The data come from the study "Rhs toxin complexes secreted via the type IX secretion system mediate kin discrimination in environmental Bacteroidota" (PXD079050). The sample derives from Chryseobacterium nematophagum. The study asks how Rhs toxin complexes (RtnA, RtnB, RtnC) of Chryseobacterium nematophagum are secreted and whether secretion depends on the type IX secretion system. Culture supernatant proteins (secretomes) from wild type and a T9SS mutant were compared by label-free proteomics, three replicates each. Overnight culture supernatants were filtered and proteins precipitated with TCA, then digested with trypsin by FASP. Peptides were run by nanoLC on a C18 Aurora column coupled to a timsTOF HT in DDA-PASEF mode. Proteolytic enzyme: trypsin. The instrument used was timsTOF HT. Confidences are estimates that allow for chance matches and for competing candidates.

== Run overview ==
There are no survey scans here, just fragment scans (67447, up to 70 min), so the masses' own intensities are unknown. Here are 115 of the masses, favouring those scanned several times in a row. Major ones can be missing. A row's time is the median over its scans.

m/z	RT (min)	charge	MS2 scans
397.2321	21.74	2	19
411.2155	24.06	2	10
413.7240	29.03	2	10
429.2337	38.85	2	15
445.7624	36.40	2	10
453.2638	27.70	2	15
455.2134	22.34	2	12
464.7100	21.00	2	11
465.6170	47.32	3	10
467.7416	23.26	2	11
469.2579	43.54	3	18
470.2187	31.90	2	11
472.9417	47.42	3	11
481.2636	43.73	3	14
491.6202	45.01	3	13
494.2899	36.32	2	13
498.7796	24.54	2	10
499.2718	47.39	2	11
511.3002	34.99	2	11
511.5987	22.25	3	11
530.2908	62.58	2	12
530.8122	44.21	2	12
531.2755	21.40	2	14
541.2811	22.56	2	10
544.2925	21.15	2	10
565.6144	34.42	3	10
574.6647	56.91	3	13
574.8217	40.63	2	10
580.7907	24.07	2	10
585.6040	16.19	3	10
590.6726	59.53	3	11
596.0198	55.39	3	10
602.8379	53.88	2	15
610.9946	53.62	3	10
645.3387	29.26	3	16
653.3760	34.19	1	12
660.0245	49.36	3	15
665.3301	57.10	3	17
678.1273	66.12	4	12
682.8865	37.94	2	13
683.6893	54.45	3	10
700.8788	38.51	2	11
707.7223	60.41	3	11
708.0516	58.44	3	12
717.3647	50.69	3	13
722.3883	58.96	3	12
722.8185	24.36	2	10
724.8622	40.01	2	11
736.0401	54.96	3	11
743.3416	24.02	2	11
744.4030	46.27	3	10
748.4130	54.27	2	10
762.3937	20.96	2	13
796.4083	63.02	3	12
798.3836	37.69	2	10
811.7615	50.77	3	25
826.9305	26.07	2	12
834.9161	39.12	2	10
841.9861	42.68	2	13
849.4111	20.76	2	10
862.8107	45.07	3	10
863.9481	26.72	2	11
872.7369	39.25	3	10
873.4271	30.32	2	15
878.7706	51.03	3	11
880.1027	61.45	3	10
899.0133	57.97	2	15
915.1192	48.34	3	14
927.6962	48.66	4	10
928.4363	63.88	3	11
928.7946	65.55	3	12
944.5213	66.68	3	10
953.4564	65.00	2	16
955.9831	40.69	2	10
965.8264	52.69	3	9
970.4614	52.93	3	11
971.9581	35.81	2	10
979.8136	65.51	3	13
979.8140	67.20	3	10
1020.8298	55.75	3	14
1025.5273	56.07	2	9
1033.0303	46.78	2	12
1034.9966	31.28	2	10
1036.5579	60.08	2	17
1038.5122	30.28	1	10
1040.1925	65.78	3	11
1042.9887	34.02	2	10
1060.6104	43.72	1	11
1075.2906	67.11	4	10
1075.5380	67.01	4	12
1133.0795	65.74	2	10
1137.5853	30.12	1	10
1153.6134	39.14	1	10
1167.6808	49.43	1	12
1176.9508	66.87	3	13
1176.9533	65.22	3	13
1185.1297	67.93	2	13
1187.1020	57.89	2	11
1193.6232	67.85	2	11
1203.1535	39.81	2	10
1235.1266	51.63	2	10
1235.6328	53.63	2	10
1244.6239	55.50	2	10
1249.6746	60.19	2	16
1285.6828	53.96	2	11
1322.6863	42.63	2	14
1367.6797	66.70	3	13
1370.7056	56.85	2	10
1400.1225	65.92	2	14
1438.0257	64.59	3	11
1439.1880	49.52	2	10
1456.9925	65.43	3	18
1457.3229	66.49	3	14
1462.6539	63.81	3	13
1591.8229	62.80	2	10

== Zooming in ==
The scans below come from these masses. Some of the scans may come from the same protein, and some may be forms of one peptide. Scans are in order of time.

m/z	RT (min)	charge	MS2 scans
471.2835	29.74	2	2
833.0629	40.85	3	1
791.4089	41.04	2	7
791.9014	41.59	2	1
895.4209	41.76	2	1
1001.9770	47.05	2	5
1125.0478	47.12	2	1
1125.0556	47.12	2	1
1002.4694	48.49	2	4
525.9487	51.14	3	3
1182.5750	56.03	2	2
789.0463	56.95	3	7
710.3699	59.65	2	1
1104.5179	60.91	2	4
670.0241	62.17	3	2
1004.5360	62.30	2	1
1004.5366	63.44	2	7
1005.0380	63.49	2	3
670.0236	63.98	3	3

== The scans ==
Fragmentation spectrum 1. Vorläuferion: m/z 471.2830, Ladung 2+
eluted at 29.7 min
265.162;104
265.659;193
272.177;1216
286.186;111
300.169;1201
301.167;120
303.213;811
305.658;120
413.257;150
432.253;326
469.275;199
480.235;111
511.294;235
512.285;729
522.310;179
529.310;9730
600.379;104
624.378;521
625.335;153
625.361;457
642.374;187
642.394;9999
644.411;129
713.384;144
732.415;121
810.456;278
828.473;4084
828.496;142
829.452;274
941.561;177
Leading candidate: IWLPEKR
Match probability: 99%
Other possibilities: none
Explained peaks: 642.394 is y5+ | 529.310 is y4+ | 828.473 is y6+ | 272.177 is a2+ | 300.169 is b2+ | 303.213 is y2+ | 512.285 is y4-NH3+ | 624.378 is y5-H2O+ | 625.361 is y5-NH3+ | 432.253 is y3+ | 810.456 is y6-H2O+ | 511.294 is y4-H2O+ | 941.561 is parent+ | 413.257 is b3+ | 286.186 is y2-NH3+ | 265.162 is y4++

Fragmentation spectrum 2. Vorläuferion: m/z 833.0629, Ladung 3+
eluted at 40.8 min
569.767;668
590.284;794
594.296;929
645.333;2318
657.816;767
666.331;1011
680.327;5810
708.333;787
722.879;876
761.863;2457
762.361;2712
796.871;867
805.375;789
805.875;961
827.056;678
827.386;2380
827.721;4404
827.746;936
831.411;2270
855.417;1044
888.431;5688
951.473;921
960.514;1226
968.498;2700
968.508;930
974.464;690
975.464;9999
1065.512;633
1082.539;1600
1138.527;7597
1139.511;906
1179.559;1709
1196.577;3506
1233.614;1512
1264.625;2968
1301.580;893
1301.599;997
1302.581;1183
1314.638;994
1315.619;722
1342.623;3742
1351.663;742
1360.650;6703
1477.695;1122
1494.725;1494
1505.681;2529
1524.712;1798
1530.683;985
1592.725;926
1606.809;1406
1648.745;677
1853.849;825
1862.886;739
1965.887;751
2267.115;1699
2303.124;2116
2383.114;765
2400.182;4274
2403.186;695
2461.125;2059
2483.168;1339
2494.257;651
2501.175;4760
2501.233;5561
Leading candidate: NDHKVNFINNYYSGWNENIR
Match probability: 99%
Other possibilities: none
Explained peaks: 975.464 is y8+ | 1138.527 is y9+ | 680.327 is b11++ | 888.431 is y7+ | 827.721 is parent-NH3+++ 13C | 1342.623 is b11-NH3+ | 1196.577 is b10+ | 762.361 is b12++ 13C | 968.498 is b8+ | 1505.681 is b12-NH3+ | 761.863 is b12++ | 827.386 is parent-NH3+++ | 645.333 is y5+ | 831.411 is y6+ | 1179.559 is b10-NH3+ | 1082.539 is b9+ | 855.417 is b7+ | 1301.599 is y10+ | 805.875 is b13++ 13C | 594.296 is b5+ | 1592.725 is b13-NH3+ | 951.473 is b8-NH3+ | 796.871 is b13-NH3++ | 590.284 is b10-NH3++ | 805.375 is b13++ | 708.333 is b6+ | 2383.114 is y19+ | 827.056 is parent-H2O+++ | 1648.745 is b14-H2O+ | 569.767 is y9++ | 1065.512 is b9-NH3+

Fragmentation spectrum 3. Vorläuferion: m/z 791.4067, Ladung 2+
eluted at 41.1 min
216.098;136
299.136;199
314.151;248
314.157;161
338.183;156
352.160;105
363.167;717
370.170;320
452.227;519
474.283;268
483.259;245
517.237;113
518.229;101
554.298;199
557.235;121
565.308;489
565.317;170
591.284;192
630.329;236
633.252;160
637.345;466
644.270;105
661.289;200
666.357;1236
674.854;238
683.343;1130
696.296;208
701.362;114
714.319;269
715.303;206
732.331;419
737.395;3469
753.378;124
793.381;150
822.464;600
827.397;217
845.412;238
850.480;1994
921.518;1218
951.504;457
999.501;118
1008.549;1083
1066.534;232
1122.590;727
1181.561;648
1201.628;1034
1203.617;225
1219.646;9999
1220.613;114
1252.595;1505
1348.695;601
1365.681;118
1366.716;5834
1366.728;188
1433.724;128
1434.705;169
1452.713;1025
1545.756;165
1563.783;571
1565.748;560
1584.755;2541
Leading candidate: SQFPNSAIATINYR
Match probability: 99%
Other possibilities: none
Explained peaks: 1219.646 is y11+ | 1366.716 is y12+ | 737.395 is y6+ | 850.480 is y7+ | 666.357 is y5+ | 921.518 is y8+ | 1008.549 is y9+ | 1201.628 is y11-H2O+ | 1122.590 is y10+ | 363.167 is b3+ | 1348.695 is y12-H2O+ | 452.227 is y3+ | 565.308 is y4+ | 732.331 is b7+ | 370.170 is int. PNSA | 714.319 is b7-H2O+ | 483.259 is int. PNSAI | 845.412 is b8+ | 674.854 is y12-H2O++ | 715.303 is b7-NH3+ | 661.289 is b6+ | 299.136 is int. PNS | 554.298 is int. PNSAIA | 338.183 is y2+ | 216.098 is b2+ | 557.235 is b5-NH3+ | 644.270 is b6-NH3+
Likely interfering peptide: MSLADDEGKYWLR [z=2] - 474.283 is y3+ | 518.229 is b5+ | 633.252 is b6+ | 637.345 is y4+ | 822.464 is y6+ | 951.504 is y7+ | 1066.534 is y8+ | 1181.561 is y9+ | 1252.595 is y10+ | 1365.681 is y11+ | 1452.713 is y12+

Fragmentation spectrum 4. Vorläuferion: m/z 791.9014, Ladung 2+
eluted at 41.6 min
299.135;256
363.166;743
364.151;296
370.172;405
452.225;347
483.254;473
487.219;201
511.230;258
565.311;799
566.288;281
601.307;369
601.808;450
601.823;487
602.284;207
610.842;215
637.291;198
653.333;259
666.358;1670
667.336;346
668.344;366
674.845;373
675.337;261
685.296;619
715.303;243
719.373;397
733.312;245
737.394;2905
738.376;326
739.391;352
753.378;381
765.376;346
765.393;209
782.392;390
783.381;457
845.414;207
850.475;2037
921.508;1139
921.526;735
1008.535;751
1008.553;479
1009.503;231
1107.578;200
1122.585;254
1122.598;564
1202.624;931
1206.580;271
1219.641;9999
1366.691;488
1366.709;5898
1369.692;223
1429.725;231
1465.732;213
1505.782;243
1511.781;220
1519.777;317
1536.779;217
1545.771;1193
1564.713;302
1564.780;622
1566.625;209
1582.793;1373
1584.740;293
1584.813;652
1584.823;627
Leading candidate: SQFPNSAIATINYR with an M+1 precursor
Match probability: 60%
Other possibilities: SQ(deam)FPNSAIATINYR - 30%
Explained peaks (top candidate): 1219.641 is y11+ | 1366.709 is y12+ | 737.394 is y6+ | 850.475 is y7+ | 666.358 is y5+ | 921.508 is y8+ | 1202.624 is y11-NH3+ | 565.311 is y4+ | 363.166 is b3+ | 1008.553 is y9+ | 483.254 is int. PNSAI | 601.808 is y11-NH3++ | 370.172 is int. PNSA | 782.392 is parent-H2O++ | 452.225 is y3+ | 299.135 is int. PNS | 1122.585 is y10+ | 715.303 is b7-NH3+ | 845.414 is b8+

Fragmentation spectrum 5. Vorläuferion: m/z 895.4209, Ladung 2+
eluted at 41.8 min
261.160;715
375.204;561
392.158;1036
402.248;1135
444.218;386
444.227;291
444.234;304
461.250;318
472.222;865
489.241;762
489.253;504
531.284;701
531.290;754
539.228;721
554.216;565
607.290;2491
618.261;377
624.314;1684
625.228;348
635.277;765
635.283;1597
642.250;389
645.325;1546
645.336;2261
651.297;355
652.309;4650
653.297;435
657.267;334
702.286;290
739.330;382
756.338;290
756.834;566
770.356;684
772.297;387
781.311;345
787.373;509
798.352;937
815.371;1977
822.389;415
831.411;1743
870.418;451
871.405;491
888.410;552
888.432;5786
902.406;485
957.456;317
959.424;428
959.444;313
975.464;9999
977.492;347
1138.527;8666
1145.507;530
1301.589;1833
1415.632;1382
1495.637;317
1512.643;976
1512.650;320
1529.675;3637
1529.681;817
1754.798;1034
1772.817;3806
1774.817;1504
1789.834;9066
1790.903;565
Compared with scan 2, this peptide measures about 707.34 Da lighter. The peaks in common include scan 2's y5+, y6+, y7+, y8+, y9+ and y10+. Shifted by that mass: scan 2's b8+ to 261.160 (b2+ here), b9+ to 375.204 (b3+ here), b10+ to 489.241 (b4+ here).
Leading candidate: FINNYYSGWNENIR
Match probability: 99%
Other possibilities: none
Explained peaks: 975.464 is y8+ | 1789.834 is parent+ | 1138.527 is y9+ | 888.432 is y7+ | 652.309 is b5+ | 1529.675 is y12+ | 645.336 is y5+ | 815.371 is b6+ | 1301.589 is y10+ | 831.411 is y6+ | 624.314 is a5+ | 635.283 is b5-NH3+ | 1415.632 is y11+ | 402.248 is y3+ | 392.158 is int. NNY | 798.352 is b6-NH3+ | 472.222 is b4-NH3+ | 489.241 is b4+ | 531.290 is y4+ | 261.160 is b2+ | 756.834 is y12-NH3++ | 375.204 is b3+ | 1145.507 is b9+ | 787.373 is a6+ | 871.405 is y7-NH3+ | 902.406 is b7+ | 870.418 is y7-H2O+ | 959.424 is b8+ | 651.297 is y10++ | 1512.650 is y12-NH3+ | 461.250 is a4+ | 957.456 is y8-H2O+ | 756.338 is y12-H2O++

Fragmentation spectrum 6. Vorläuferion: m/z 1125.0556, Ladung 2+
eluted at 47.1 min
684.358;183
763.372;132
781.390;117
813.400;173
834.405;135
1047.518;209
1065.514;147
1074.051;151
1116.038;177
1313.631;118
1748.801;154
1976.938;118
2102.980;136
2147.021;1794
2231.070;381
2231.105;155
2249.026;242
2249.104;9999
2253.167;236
Leading candidate: NISDTHLFVFIHGGSFTGGDK
Match probability: 60%
Other possibilities: none
Explained peaks: 2249.104 is parent+ | 1116.038 is parent-H2O++ | 813.400 is b15++ | 2102.980 is b20+ | 763.372 is b7-H2O+ | 781.390 is b7+

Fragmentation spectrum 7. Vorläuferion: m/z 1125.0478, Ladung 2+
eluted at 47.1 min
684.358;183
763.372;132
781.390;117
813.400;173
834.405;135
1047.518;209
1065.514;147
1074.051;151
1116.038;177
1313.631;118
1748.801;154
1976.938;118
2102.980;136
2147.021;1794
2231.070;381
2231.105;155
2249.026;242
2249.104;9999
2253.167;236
Leading candidate: NISDTHLFVFIHGGSFTGGDK
Match probability: 60%
Other possibilities: none
Explained peaks: 2249.104 is parent+ | 1116.038 is parent-H2O++ | 813.400 is b15++ | 2102.980 is b20+ | 763.372 is b7-H2O+ | 781.390 is b7+

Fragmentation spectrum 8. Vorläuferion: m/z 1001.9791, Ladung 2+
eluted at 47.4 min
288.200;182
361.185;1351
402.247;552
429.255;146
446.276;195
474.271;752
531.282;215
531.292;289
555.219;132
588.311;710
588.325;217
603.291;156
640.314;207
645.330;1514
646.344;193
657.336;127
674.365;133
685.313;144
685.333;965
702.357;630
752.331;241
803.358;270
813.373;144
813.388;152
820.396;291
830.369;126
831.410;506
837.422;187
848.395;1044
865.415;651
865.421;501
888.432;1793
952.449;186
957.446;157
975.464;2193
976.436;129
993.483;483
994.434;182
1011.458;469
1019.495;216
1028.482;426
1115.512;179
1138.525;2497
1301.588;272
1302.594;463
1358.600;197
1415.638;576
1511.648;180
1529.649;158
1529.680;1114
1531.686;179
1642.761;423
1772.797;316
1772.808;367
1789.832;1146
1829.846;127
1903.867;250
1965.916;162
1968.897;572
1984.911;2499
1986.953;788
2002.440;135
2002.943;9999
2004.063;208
Against scan 5, this peptide measures about 213.12 Da heavier. Recurring here: scan 5's y5+, y6+, y7+, y8+, y9+, y10+, y11+ and y12+. Shifted by that mass: scan 5's b2+ to 474.271 (b4+ here), b3+ to 588.311 (b5+ here), b4+ to 702.357 (b6+ here), b5+ to 865.421 (b7+ here), b6+ to 1028.482 (b8+ here).
Leading candidate: VNFINNYYSGWNENIR
Match probability: 99%
Other possibilities: none
Explained peaks: 2002.943 is parent+ | 1138.525 is y9+ | 975.464 is y8+ | 888.432 is y7+ | 645.330 is y5+ | 361.185 is b3+ | 1789.832 is y14+ | 1529.680 is y12+ | 848.395 is b7-NH3+ | 685.333 is b6-NH3+ | 474.271 is b4+ | 588.311 is b5+ | 702.357 is b6+ | 1415.638 is y11+ | 402.247 is y3+ | 831.410 is y6+ | 865.421 is b7+ | 1011.458 is b8-NH3+ | 1028.482 is b8+ | 1642.761 is y13+ | 1772.808 is y14-NH3+ | 531.292 is y4+ | 1301.588 is y10+ | 1903.867 is y15+ | 1358.600 is b11+ | 446.276 is a4+ | 837.422 is a7+ | 952.449 is y15++ | 288.200 is y2+ | 1511.648 is y12-H2O+ | 1115.512 is b9+ | 957.446 is y8-H2O+ | 813.373 is y13-NH3++ | 674.365 is a6+ | 555.219 is int. NNYY

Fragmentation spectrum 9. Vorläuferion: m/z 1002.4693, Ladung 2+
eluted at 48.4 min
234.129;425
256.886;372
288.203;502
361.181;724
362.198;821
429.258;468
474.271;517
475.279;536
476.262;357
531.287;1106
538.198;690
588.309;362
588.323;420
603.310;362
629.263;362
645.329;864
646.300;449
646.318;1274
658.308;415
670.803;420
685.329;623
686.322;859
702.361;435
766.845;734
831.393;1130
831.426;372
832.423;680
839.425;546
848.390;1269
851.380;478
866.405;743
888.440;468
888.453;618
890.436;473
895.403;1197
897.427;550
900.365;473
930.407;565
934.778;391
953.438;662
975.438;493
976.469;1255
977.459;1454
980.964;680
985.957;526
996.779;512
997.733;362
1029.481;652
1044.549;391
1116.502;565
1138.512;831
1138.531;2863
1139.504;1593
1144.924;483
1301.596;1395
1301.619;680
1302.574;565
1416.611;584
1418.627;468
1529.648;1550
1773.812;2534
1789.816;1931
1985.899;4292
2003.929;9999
Compared with scan 8, the neutral mass is about 0.98 Da heavier. Recurring here: scan 8's b5+, y2+, y4+, y5+, y6+, y7+, y9+ and y10+. Moved by the same mass: scan 8's b7+ to 866.405, b8+ to 1029.481, b9+ to 1116.502, y11+ to 1416.611.
Leading candidate: VNFINN(deam)YYSGWNENIR
Match probability: 95%
Other possibilities: none
Explained peaks: 2003.929 is parent+ | 1138.531 is y9+ | 1773.812 is y14-NH3+ | 1301.596 is y10+ | 848.390 is b7-H2O+ | 531.287 is y4+ | 645.329 is y5+ | 686.322 is b6-NH3+ | 866.405 is b7+ | 361.181 is b3+ | 1029.481 is b8+ | 685.329 is b6-H2O+ | 1416.611 is y11+ | 1116.502 is b9+ | 474.271 is b4+ | 288.203 is y2+ | 888.440 is y7+ | 831.426 is y6+ | 588.309 is b5+

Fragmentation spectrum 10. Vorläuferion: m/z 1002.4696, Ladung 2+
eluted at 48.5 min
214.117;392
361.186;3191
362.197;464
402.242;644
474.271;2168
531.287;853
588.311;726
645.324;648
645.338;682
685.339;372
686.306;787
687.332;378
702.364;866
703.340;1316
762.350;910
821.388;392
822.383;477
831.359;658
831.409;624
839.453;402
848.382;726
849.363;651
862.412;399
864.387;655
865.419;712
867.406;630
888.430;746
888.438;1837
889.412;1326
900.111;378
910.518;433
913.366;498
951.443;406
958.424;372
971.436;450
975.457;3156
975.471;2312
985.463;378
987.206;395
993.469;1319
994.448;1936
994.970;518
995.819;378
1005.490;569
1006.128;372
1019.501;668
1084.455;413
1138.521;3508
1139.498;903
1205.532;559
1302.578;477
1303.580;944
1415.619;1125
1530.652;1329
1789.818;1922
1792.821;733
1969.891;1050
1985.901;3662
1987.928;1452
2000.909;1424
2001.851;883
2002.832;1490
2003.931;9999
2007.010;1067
Leading candidate: VNFIN(deam)NYYSGWNENIR
Match probability: 50%
Other possibilities: VNFINN(deam)YYSGWNENIR - 25%; VNFINNYYSGWNENIR with an M+1 precursor - 15%
Explained peaks (top candidate): 2003.931 is parent+ | 1138.521 is y9+ | 361.186 is b3+ | 975.471 is y8+ | 474.271 is b4+ | 1530.652 is y12+ | 993.469 is parent-H2O++ | 703.340 is b6+ | 1415.619 is y11+ | 531.287 is y4+ | 686.306 is b6-NH3+ | 888.430 is y7+ | 848.382 is b7-H2O+ | 645.338 is y5+ | 849.363 is b7-NH3+ | 402.242 is y3+ | 831.409 is y6+ | 822.383 is y13++ | 214.117 is b2+ | 685.339 is b6-H2O+ | 958.424 is y8-NH3+

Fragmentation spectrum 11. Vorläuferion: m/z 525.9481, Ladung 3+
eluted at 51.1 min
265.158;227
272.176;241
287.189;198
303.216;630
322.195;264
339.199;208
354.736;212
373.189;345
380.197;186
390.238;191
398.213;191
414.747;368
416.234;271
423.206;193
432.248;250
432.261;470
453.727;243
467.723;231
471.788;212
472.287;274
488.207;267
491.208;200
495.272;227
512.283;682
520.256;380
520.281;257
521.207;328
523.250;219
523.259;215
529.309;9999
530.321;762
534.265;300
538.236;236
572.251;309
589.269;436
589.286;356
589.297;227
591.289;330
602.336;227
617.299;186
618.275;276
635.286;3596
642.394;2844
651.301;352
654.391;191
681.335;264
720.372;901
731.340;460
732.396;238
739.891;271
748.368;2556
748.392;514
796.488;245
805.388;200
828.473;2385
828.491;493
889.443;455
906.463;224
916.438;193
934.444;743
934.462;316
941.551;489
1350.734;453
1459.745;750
Compared with scan 1, the neutral mass is about 634.27 Da heavier. Recurring here: scan 1's y2+, y3+, y4+, y4++, y5+ and y6+. Shifted by that mass: that scan's b2+ to 934.444 (b7+ here).
Leading candidate: PQFFDIWLPEKR
Match probability: 99%
Other possibilities: none
Explained peaks: 529.309 is y4+ | 635.286 is b5+ | 642.394 is y5+ | 748.368 is b6+ | 828.473 is y6+ | 720.372 is a6+ | 934.444 is b7+ | 512.283 is y4-NH3+ | 303.216 is y2+ | 941.551 is y7+ | 432.261 is y3+ | 731.340 is b6-NH3+ | 1350.734 is y10+ | 520.256 is b4+ | 414.747 is y6++ | 373.189 is b3+ | 739.891 is y11++ | 520.281 is parent-NH3+++ | 265.158 is y4++ | 602.336 is y9++ | 523.259 is int. FFDI | 423.206 is int. QFF | 916.438 is b7-H2O+

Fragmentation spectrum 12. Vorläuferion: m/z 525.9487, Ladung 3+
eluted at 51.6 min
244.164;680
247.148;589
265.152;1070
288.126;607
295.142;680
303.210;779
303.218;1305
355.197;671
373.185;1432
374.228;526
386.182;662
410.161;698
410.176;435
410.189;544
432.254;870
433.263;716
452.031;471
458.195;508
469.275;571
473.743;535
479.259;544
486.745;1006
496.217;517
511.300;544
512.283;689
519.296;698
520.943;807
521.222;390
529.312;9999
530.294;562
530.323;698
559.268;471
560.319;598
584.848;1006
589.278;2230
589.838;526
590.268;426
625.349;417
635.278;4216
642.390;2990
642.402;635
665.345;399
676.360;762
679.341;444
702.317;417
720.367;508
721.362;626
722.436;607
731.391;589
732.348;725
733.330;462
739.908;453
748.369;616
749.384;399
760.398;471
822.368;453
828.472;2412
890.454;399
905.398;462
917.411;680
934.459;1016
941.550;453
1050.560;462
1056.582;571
Same precursor as scan 11. Shared peaks include scan 11's b7+, y2+, y3+, y4+, y5+, y6+, y7+ and y11++.
Leading candidate: PQFFDIWLPEKR
Match probability: 99%
Other possibilities: none
Explained peaks: 529.312 is y4+ | 635.278 is b5+ | 642.390 is y5+ | 828.472 is y6+ | 373.185 is b3+ | 934.459 is b7+ | 432.254 is y3+ | 303.210 is y2+ | 512.283 is y4-NH3+ | 295.142 is int. FF | 917.411 is b7-NH3+ | 355.197 is int. PEK | 748.369 is b6+ | 731.391 is y11-NH3++ | 1056.582 is y8+ | 511.300 is y4-H2O+ | 720.367 is a6+ | 739.908 is y11++ | 941.550 is y7+

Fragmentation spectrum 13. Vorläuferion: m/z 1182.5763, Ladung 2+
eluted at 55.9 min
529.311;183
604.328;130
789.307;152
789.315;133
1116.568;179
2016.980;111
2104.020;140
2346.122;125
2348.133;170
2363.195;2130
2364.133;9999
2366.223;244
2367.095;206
Leading candidate: YPSPDNDPQFFDIWLPEKR
Match probability: 60%
Other possibilities: none
Explained peaks: 2364.133 is parent+ | 529.311 is y4+ | 789.307 is b7+ | 2104.020 is y17+ | 2016.980 is y16+

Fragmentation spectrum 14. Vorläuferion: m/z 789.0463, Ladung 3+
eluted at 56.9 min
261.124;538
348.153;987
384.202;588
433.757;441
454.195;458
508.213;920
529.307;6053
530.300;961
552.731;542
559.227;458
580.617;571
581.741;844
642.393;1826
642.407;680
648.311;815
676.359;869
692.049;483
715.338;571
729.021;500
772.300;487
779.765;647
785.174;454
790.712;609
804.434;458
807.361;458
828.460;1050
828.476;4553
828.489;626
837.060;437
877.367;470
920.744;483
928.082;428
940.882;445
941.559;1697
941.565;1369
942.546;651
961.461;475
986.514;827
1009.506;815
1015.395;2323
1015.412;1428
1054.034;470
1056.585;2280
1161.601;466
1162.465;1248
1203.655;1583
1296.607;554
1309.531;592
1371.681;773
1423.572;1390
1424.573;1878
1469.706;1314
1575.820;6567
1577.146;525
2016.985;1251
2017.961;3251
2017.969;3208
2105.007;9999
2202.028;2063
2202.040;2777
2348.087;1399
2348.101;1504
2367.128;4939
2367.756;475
Relative to scan 12, this peptide measures about 789.29 Da heavier. Recurring here: that scan's y4+, y5+, y6+, y7+ and y8+. Moved by the same mass: that scan's b3+ to 1162.465 (b10+ here), b5+ to 1424.573 (b12+ here).
Leading candidate: YPSPDN(deam)DPQFFDIWLPEKR
Match probability: 75%
Other possibilities: YPSPDNDPQ(deam)FFDIWLPEKR - 10%; YPSPDNDPQFFDIWLPEKR with an M+1 precursor - 5%
Explained peaks (top candidate): 2105.007 is y17+ | 1575.820 is y12+ | 529.307 is y4+ | 828.476 is y6+ | 2017.969 is y16+ | 2202.040 is y18+ | 1015.395 is b9+ | 1056.585 is y8+ | 1424.573 is b12+ | 642.393 is y5+ | 941.559 is y7+ | 1203.655 is y9+ | 1162.465 is b10+ | 348.153 is b3+ | 1009.506 is y16++ | 1309.531 is b11+ | 261.124 is b2+

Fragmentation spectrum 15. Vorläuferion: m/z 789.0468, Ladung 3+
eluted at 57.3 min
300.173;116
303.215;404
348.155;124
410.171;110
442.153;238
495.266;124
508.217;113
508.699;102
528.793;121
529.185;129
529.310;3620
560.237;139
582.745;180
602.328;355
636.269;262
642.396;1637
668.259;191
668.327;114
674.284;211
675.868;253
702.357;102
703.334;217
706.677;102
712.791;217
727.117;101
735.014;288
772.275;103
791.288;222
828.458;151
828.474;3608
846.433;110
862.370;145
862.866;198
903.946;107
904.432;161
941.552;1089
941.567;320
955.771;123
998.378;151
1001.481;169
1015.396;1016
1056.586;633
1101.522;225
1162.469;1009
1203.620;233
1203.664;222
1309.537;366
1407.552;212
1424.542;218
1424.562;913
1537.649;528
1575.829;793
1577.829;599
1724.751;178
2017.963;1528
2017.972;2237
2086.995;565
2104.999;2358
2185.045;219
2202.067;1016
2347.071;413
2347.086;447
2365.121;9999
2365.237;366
Leading candidate: YPSPDNDPQ(deam)FFDIWLPEKR
Match probability: 40%
Other possibilities: YPSPDN(deam)DPQFFDIWLPEKR - 35%
Explained peaks (top candidate): 2365.121 is parent+ | 529.310 is y4+ | 828.474 is y6+ | 2104.999 is y17+ | 642.396 is y5+ | 2017.963 is y16+ | 941.552 is y7+ | 1015.396 is b9+ | 2202.067 is y18+ | 1162.469 is b10+ | 1424.562 is b12+ | 1056.586 is y8+ | 2086.995 is y17-H2O+ | 1537.649 is b13+ | 303.215 is y2+ | 1309.537 is b11+ | 602.328 is y9++ | 636.269 is int. PQ(deam)FFD | 675.868 is y10++ | 442.153 is int. PDND | 1101.522 is y18++ | 1203.664 is y9+ | 2185.045 is y18-NH3+ | 1407.552 is b12-NH3+ | 674.284 is b6+ | 998.378 is b9-NH3+ | 560.237 is b5+ | 348.155 is b3+ | 528.793 is y8++ | 300.173 is int. IW | 410.171 is int. FFD | 846.433 is y13++ | 772.275 is b7-NH3+

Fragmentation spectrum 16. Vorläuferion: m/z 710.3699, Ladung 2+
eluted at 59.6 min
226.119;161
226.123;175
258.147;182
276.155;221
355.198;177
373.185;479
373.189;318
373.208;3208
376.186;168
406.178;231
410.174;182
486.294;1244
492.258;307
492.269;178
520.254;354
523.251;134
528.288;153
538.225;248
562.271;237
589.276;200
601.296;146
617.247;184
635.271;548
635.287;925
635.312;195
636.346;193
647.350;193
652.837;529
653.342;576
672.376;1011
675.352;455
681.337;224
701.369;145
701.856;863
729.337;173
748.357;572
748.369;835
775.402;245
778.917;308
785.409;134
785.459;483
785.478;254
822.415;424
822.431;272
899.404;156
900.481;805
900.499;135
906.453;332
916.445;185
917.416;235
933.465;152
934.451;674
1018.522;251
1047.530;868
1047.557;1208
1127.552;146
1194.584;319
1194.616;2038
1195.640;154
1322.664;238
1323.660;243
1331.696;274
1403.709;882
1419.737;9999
Compared with scan 11, this peptide measures about 156.10 Da lighter. Recurring here: scan 11's b3+, b4+, b5+, b6+ and b7+. Moved by the same mass: that scan's y3+ to 276.155 (y2+ here), y4+ to 373.208 (y3+ here), y5+ to 486.294 (y4+ here), y6+ to 672.376 (y5+ here), y7+ to 785.459 (y6+ here).
Leading candidate: PQFFDIWLPEK
Match probability: 99%
Other possibilities: none
Explained peaks: 1419.737 is parent+ | 373.208 is y3+ | 1194.616 is y9+ | 486.294 is y4+ | 1047.557 is y8+ | 672.376 is y5+ | 635.287 is b5+ | 1047.530 is b8+ | 701.856 is parent-NH3++ | 748.369 is b6+ | 900.481 is y7+ | 934.451 is b7+ | 653.342 is y10-NH3++ | 652.837 is y10-H2O++ | 785.459 is y6+ | 373.185 is b3+ | 520.254 is b4+ | 906.453 is a7+ | 492.258 is a4+ | 1323.660 is y10+ 13C | 1322.664 is y10+ | 562.271 is int. FDIW | 917.416 is b7-NH3+ | 276.155 is y2+ | 916.445 is b7-H2O+ | 258.147 is y2-H2O+ | 410.174 is int. FFD | 355.198 is y3-H2O+ | 376.186 is int. FDI | 226.119 is b2+ | 1127.552 is b9-NH3+ | 701.369 is parent-H2O++

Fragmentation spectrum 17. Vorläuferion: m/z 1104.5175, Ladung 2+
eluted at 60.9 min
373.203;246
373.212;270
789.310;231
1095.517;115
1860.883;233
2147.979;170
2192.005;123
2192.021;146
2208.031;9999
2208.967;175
Leading candidate: YPSPDNDPQFFDIWLPEK
Match probability: 60%
Other possibilities: none
Explained peaks: 2208.031 is parent+ | 373.212 is y3+ | 1860.883 is y15+ | 789.310 is b7+ | 1095.517 is parent-H2O++

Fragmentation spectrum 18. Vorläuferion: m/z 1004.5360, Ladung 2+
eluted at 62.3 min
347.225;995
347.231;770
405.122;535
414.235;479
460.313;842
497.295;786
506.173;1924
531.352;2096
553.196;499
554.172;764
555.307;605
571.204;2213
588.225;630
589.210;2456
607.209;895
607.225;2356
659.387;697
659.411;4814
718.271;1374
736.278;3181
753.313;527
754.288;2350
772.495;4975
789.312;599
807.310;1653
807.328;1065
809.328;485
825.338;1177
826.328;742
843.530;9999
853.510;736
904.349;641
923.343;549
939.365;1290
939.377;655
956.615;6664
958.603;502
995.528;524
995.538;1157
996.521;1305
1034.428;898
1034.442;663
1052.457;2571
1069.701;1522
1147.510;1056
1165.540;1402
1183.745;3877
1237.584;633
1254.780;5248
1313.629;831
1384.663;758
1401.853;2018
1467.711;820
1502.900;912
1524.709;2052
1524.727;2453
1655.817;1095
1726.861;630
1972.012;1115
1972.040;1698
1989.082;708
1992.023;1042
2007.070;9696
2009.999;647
Leading candidate: SDSN(deam)TTFANLIALQALTVK
Match probability: 95%
Other possibilities: none
Explained peaks: 843.530 is y8+ | 956.615 is y9+ | 1254.780 is y12+ | 772.495 is y7+ | 659.411 is y6+ | 1183.745 is y11+ | 736.278 is b7-H2O+ | 1052.457 is b10+ | 589.210 is b6-H2O+ | 607.225 is b6+ | 754.288 is b7+ | 531.352 is y5+ | 1401.853 is y13+ | 506.173 is b5+ | 807.310 is b8-H2O+ | 1069.701 is y10+ | 1165.540 is b11+ | 939.365 is b9+ | 825.338 is b8+ | 1502.900 is y14+ | 460.313 is y4+ | 347.231 is y3+ | 1034.442 is b10-H2O+ | 405.122 is b4+ | 995.528 is parent-H2O++ | 414.235 is int. QALT

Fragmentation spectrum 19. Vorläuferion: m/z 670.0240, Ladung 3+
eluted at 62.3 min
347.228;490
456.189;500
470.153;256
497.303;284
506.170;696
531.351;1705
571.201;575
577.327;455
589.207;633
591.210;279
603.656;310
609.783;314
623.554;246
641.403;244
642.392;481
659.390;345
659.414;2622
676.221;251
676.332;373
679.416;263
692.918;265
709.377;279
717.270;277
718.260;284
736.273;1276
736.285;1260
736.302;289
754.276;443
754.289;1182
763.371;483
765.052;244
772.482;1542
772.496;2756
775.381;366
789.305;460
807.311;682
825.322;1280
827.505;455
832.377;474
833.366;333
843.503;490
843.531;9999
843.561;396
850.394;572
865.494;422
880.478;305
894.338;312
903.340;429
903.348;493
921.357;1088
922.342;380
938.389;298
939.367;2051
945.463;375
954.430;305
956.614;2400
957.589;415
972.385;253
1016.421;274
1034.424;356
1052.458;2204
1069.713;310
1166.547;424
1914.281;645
The same neutral mass as scan 18, in a different charge state and at about the same time. Recurring here: that scan's b10+, y3+, y5+, y6+, y7+, y8+, y9+ and y10+.
Leading candidate: SDSN(deam)TTFANLIALQALTVK
Match probability: 90%
Other possibilities: none
Explained peaks: 843.531 is y8+ | 772.496 is y7+ | 659.414 is y6+ | 956.614 is y9+ | 1052.458 is b10+ | 939.367 is b9+ | 531.351 is y5+ | 825.322 is b8+ | 736.273 is b7-H2O+ | 754.289 is b7+ | 921.357 is b9-H2O+ | 506.170 is b5+ | 807.311 is b8-H2O+ | 589.207 is b6-H2O+ | 347.228 is y3+ | 642.392 is y6-NH3+ | 922.342 is b9-NH3+ | 1034.424 is b10-H2O+ | 1069.713 is y10+ | 692.918 is y13-NH3++ | 641.403 is y6-H2O+

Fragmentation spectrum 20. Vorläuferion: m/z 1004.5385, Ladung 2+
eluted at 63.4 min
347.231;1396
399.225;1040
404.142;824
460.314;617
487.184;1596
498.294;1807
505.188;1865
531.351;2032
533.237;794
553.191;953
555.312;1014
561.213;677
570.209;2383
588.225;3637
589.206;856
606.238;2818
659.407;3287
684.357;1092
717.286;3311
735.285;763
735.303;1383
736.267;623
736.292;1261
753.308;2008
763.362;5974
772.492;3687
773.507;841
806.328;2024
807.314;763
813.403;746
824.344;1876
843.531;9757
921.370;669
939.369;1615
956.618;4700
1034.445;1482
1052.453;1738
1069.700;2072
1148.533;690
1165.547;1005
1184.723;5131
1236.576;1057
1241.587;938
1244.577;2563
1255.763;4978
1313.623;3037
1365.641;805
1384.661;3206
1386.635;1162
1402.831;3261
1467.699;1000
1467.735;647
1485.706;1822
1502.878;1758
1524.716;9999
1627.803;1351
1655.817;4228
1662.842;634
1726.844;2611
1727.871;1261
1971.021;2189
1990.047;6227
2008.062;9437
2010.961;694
The same precursor as scan 18. A modification may sit on another residue here, which would move the fragments between the two sites. Recurring here: scan 18's y3+, y4+, y5+, y6+, y7+, y8+, y9+ and y10+.
Leading candidate: SDSNTTFAN(deam)LIALQALTVK
Match probability: 99%
Other possibilities: none
Explained peaks: 843.531 is y8+ | 2008.062 is parent+ | 1184.723 is y11+ | 1255.763 is y12+ | 956.618 is y9+ | 772.492 is y7+ | 588.225 is b6-H2O+ | 659.407 is y6+ | 1402.831 is y13+ | 606.238 is b6+ | 1069.700 is y10+ | 531.351 is y5+ | 806.328 is b8-H2O+ | 753.308 is b7+ | 824.344 is b8+ | 505.188 is b5+ | 1052.453 is b10+ | 939.369 is b9+ | 487.184 is b5-H2O+ | 1034.445 is b10-H2O+ | 347.231 is y3+ | 735.303 is b7-H2O+ | 1236.576 is b12+ | 1165.547 is b11+ | 589.206 is b6-NH3+ | 404.142 is b4+ | 807.314 is b8-NH3+ | 921.370 is b9-H2O+ | 460.314 is y4+

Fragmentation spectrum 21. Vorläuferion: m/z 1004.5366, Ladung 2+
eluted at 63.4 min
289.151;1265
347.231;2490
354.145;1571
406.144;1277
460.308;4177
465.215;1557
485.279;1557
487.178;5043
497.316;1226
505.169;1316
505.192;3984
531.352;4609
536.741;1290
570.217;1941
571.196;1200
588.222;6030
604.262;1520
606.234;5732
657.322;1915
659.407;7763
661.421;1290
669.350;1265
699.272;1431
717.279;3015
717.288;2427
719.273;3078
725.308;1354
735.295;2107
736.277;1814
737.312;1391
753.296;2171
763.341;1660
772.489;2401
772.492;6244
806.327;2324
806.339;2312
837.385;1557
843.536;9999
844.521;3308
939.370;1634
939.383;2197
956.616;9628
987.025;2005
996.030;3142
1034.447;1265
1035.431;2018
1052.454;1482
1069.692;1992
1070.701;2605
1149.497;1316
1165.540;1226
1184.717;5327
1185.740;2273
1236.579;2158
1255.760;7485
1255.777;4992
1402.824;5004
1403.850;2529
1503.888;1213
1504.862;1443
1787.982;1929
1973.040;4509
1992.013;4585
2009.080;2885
Same precursor as scan 18. A modification may sit on another residue here, which would move the fragments between the two sites. Recurring here: that scan's y3+, y4+, y5+, y6+, y7+, y8+, y9+ and y10+.
Leading candidate: SDSNTTFAN(deam)LIALQALTVK
Match probability: 99%
Other possibilities: none
Explained peaks: 843.536 is y8+ | 956.616 is y9+ | 659.407 is y6+ | 1255.760 is y12+ | 772.492 is y7+ | 588.222 is b6-H2O+ | 606.234 is b6+ | 1184.717 is y11+ | 487.178 is b5-H2O+ | 1402.824 is y13+ | 531.352 is y5+ | 460.308 is y4+ | 505.192 is b5+ | 996.030 is parent-NH3++ | 1070.701 is y10+ 13C | 347.231 is y3+ | 806.327 is b8-H2O+ | 753.296 is b7+ | 1236.579 is b12+ | 735.295 is b7-H2O+ | 1035.431 is b10-NH3+ | 1069.692 is y10+ | 1787.982 is y17-H2O+ | 736.277 is b7-NH3+ | 939.370 is b9+ | 1052.454 is b10+ | 725.308 is a7+ | 1034.447 is b10-H2O+ | 1165.540 is b11+ | 1503.888 is y14+

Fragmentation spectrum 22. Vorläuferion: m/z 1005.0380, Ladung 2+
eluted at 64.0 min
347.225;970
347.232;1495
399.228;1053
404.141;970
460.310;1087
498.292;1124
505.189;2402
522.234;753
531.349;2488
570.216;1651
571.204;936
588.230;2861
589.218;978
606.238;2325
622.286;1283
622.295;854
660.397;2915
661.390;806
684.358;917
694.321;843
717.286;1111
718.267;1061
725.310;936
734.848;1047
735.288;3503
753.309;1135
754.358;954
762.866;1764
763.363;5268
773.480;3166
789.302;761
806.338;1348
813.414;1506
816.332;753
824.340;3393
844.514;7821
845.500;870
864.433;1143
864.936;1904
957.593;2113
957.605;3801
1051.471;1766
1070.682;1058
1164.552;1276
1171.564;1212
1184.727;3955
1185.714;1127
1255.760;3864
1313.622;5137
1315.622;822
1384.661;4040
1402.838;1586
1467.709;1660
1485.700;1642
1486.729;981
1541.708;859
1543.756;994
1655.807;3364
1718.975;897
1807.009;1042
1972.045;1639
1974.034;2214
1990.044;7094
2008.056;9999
Leading candidate: SDSNTTFANLIALQ(deam)ALTVK with an M+1 precursor
Match probability: 90%
Other possibilities: none
Explained peaks: 2008.056 is parent+ | 844.514 is y8+ | 1184.727 is y11+ | 1255.760 is y12+ | 735.288 is b7-H2O+ | 824.340 is b8+ | 773.480 is y7+ | 660.397 is y6+ | 588.230 is b6-H2O+ | 531.349 is y5+ | 505.189 is b5+ | 606.238 is b6+ | 957.593 is y9+ | 1051.471 is b10+ | 1402.838 is y13+ | 347.232 is y3+ | 806.338 is b8-H2O+ | 1164.552 is b11+ | 753.309 is b7+ | 460.310 is y4+ | 1070.682 is y10+ | 589.218 is b6-NH3+ | 404.141 is b4+ | 725.310 is a7+ | 1718.975 is y16+

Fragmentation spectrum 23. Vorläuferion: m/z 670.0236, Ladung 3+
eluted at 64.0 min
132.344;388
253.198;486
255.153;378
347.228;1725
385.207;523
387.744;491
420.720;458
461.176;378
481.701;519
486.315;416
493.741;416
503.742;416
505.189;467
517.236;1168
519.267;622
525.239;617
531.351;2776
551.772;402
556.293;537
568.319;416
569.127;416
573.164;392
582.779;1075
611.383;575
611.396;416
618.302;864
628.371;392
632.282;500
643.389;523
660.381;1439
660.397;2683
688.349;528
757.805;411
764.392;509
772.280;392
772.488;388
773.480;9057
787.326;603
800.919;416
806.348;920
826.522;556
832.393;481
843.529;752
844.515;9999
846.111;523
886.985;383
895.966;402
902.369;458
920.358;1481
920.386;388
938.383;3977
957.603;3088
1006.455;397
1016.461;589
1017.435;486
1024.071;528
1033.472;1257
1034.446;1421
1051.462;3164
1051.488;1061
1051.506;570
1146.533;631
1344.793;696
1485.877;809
The same neutral mass as scan 21, in a different charge state. A modification may sit on another residue here, which would move the fragments between the two sites. The peaks in common include scan 21's b5+, y3+ and y5+.
Leading candidate: SDSNTTFANLIALQ(deam)ALTVK
Match probability: 90%
Other possibilities: none
Explained peaks: 844.515 is y8+ | 773.480 is y7+ | 938.383 is b9+ | 1051.462 is b10+ | 957.603 is y9+ | 531.351 is y5+ | 660.397 is y6+ | 347.228 is y3+ | 1034.446 is b10-NH3+ | 1033.472 is b10-H2O+ | 1485.877 is y14-H2O+ | 1146.533 is b11-H2O+ | 385.207 is int. ALQ(deam)A | 505.189 is b5+ | 920.386 is b9-H2O+

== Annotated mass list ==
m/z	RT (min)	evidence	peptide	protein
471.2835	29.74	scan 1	IWLPEKR	Alpha/beta hydrolase (A0A3M7LG72)
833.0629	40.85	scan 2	NDHKVNFINNYYSGWNENIR	Alpha/beta hydrolase (A0A3M7LG72)
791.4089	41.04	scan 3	SQFPNSAIATINYR	Alpha/beta hydrolase (A0A3M7LG72)
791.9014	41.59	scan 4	SQFPNSAIATINYR with an M+1 precursor (uncertain)	Alpha/beta hydrolase (A0A3M7LG72)
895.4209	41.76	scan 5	FINNYYSGWNENIR	Alpha/beta hydrolase (A0A3M7LG72)
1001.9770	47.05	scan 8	VNFINNYYSGWNENIR	Alpha/beta hydrolase (A0A3M7LG72)
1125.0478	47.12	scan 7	NISDTHLFVFIHGGSFTGGDK (uncertain)	Alpha/beta hydrolase (A0A3M7LG72), if the peptide is right
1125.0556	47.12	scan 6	NISDTHLFVFIHGGSFTGGDK (uncertain)	Alpha/beta hydrolase (A0A3M7LG72), if the peptide is right
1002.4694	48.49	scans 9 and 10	VNFINN(deam)YYSGWNENIR	Alpha/beta hydrolase (A0A3M7LG72)
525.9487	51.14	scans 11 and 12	PQFFDIWLPEKR	Alpha/beta hydrolase (A0A3M7LG72)
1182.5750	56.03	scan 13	YPSPDNDPQFFDIWLPEKR (uncertain)	Alpha/beta hydrolase (A0A3M7LG72), if the peptide is right
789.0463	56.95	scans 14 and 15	YPSPDN(deam)DPQFFDIWLPEKR (modification uncertain)	Alpha/beta hydrolase (A0A3M7LG72)
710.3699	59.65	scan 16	PQFFDIWLPEK	Alpha/beta hydrolase (A0A3M7LG72)
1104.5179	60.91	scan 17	YPSPDNDPQFFDIWLPEK (uncertain)	Alpha/beta hydrolase (A0A3M7LG72), if the peptide is right
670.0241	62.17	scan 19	SDSN(deam)TTFANLIALQALTVK	Alpha/beta hydrolase (A0A3M7LG72)
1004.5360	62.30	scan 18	SDSN(deam)TTFANLIALQALTVK	Alpha/beta hydrolase (A0A3M7LG72)
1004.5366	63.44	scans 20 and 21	SDSNTTFAN(deam)LIALQALTVK	Alpha/beta hydrolase (A0A3M7LG72)
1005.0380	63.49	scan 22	SDSNTTFANLIALQ(deam)ALTVK with an M+1 precursor	Alpha/beta hydrolase (A0A3M7LG72)
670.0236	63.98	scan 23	SDSNTTFANLIALQ(deam)ALTVK	Alpha/beta hydrolase (A0A3M7LG72)

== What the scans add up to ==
- Scans 1, 2, 3, 4, 5, 8, 9, 10, 11, 12, 14, 16, 18, 19, 20, 21, 22 and 23: 9 peptides of Alpha/beta hydrolase (D1632_03905, A0A3M7LG72). These scans cover residues 39-77, 112-125 and 205-223 of its 315 residues. Scans 6, 7, 13, 15 and 17 may belong here too.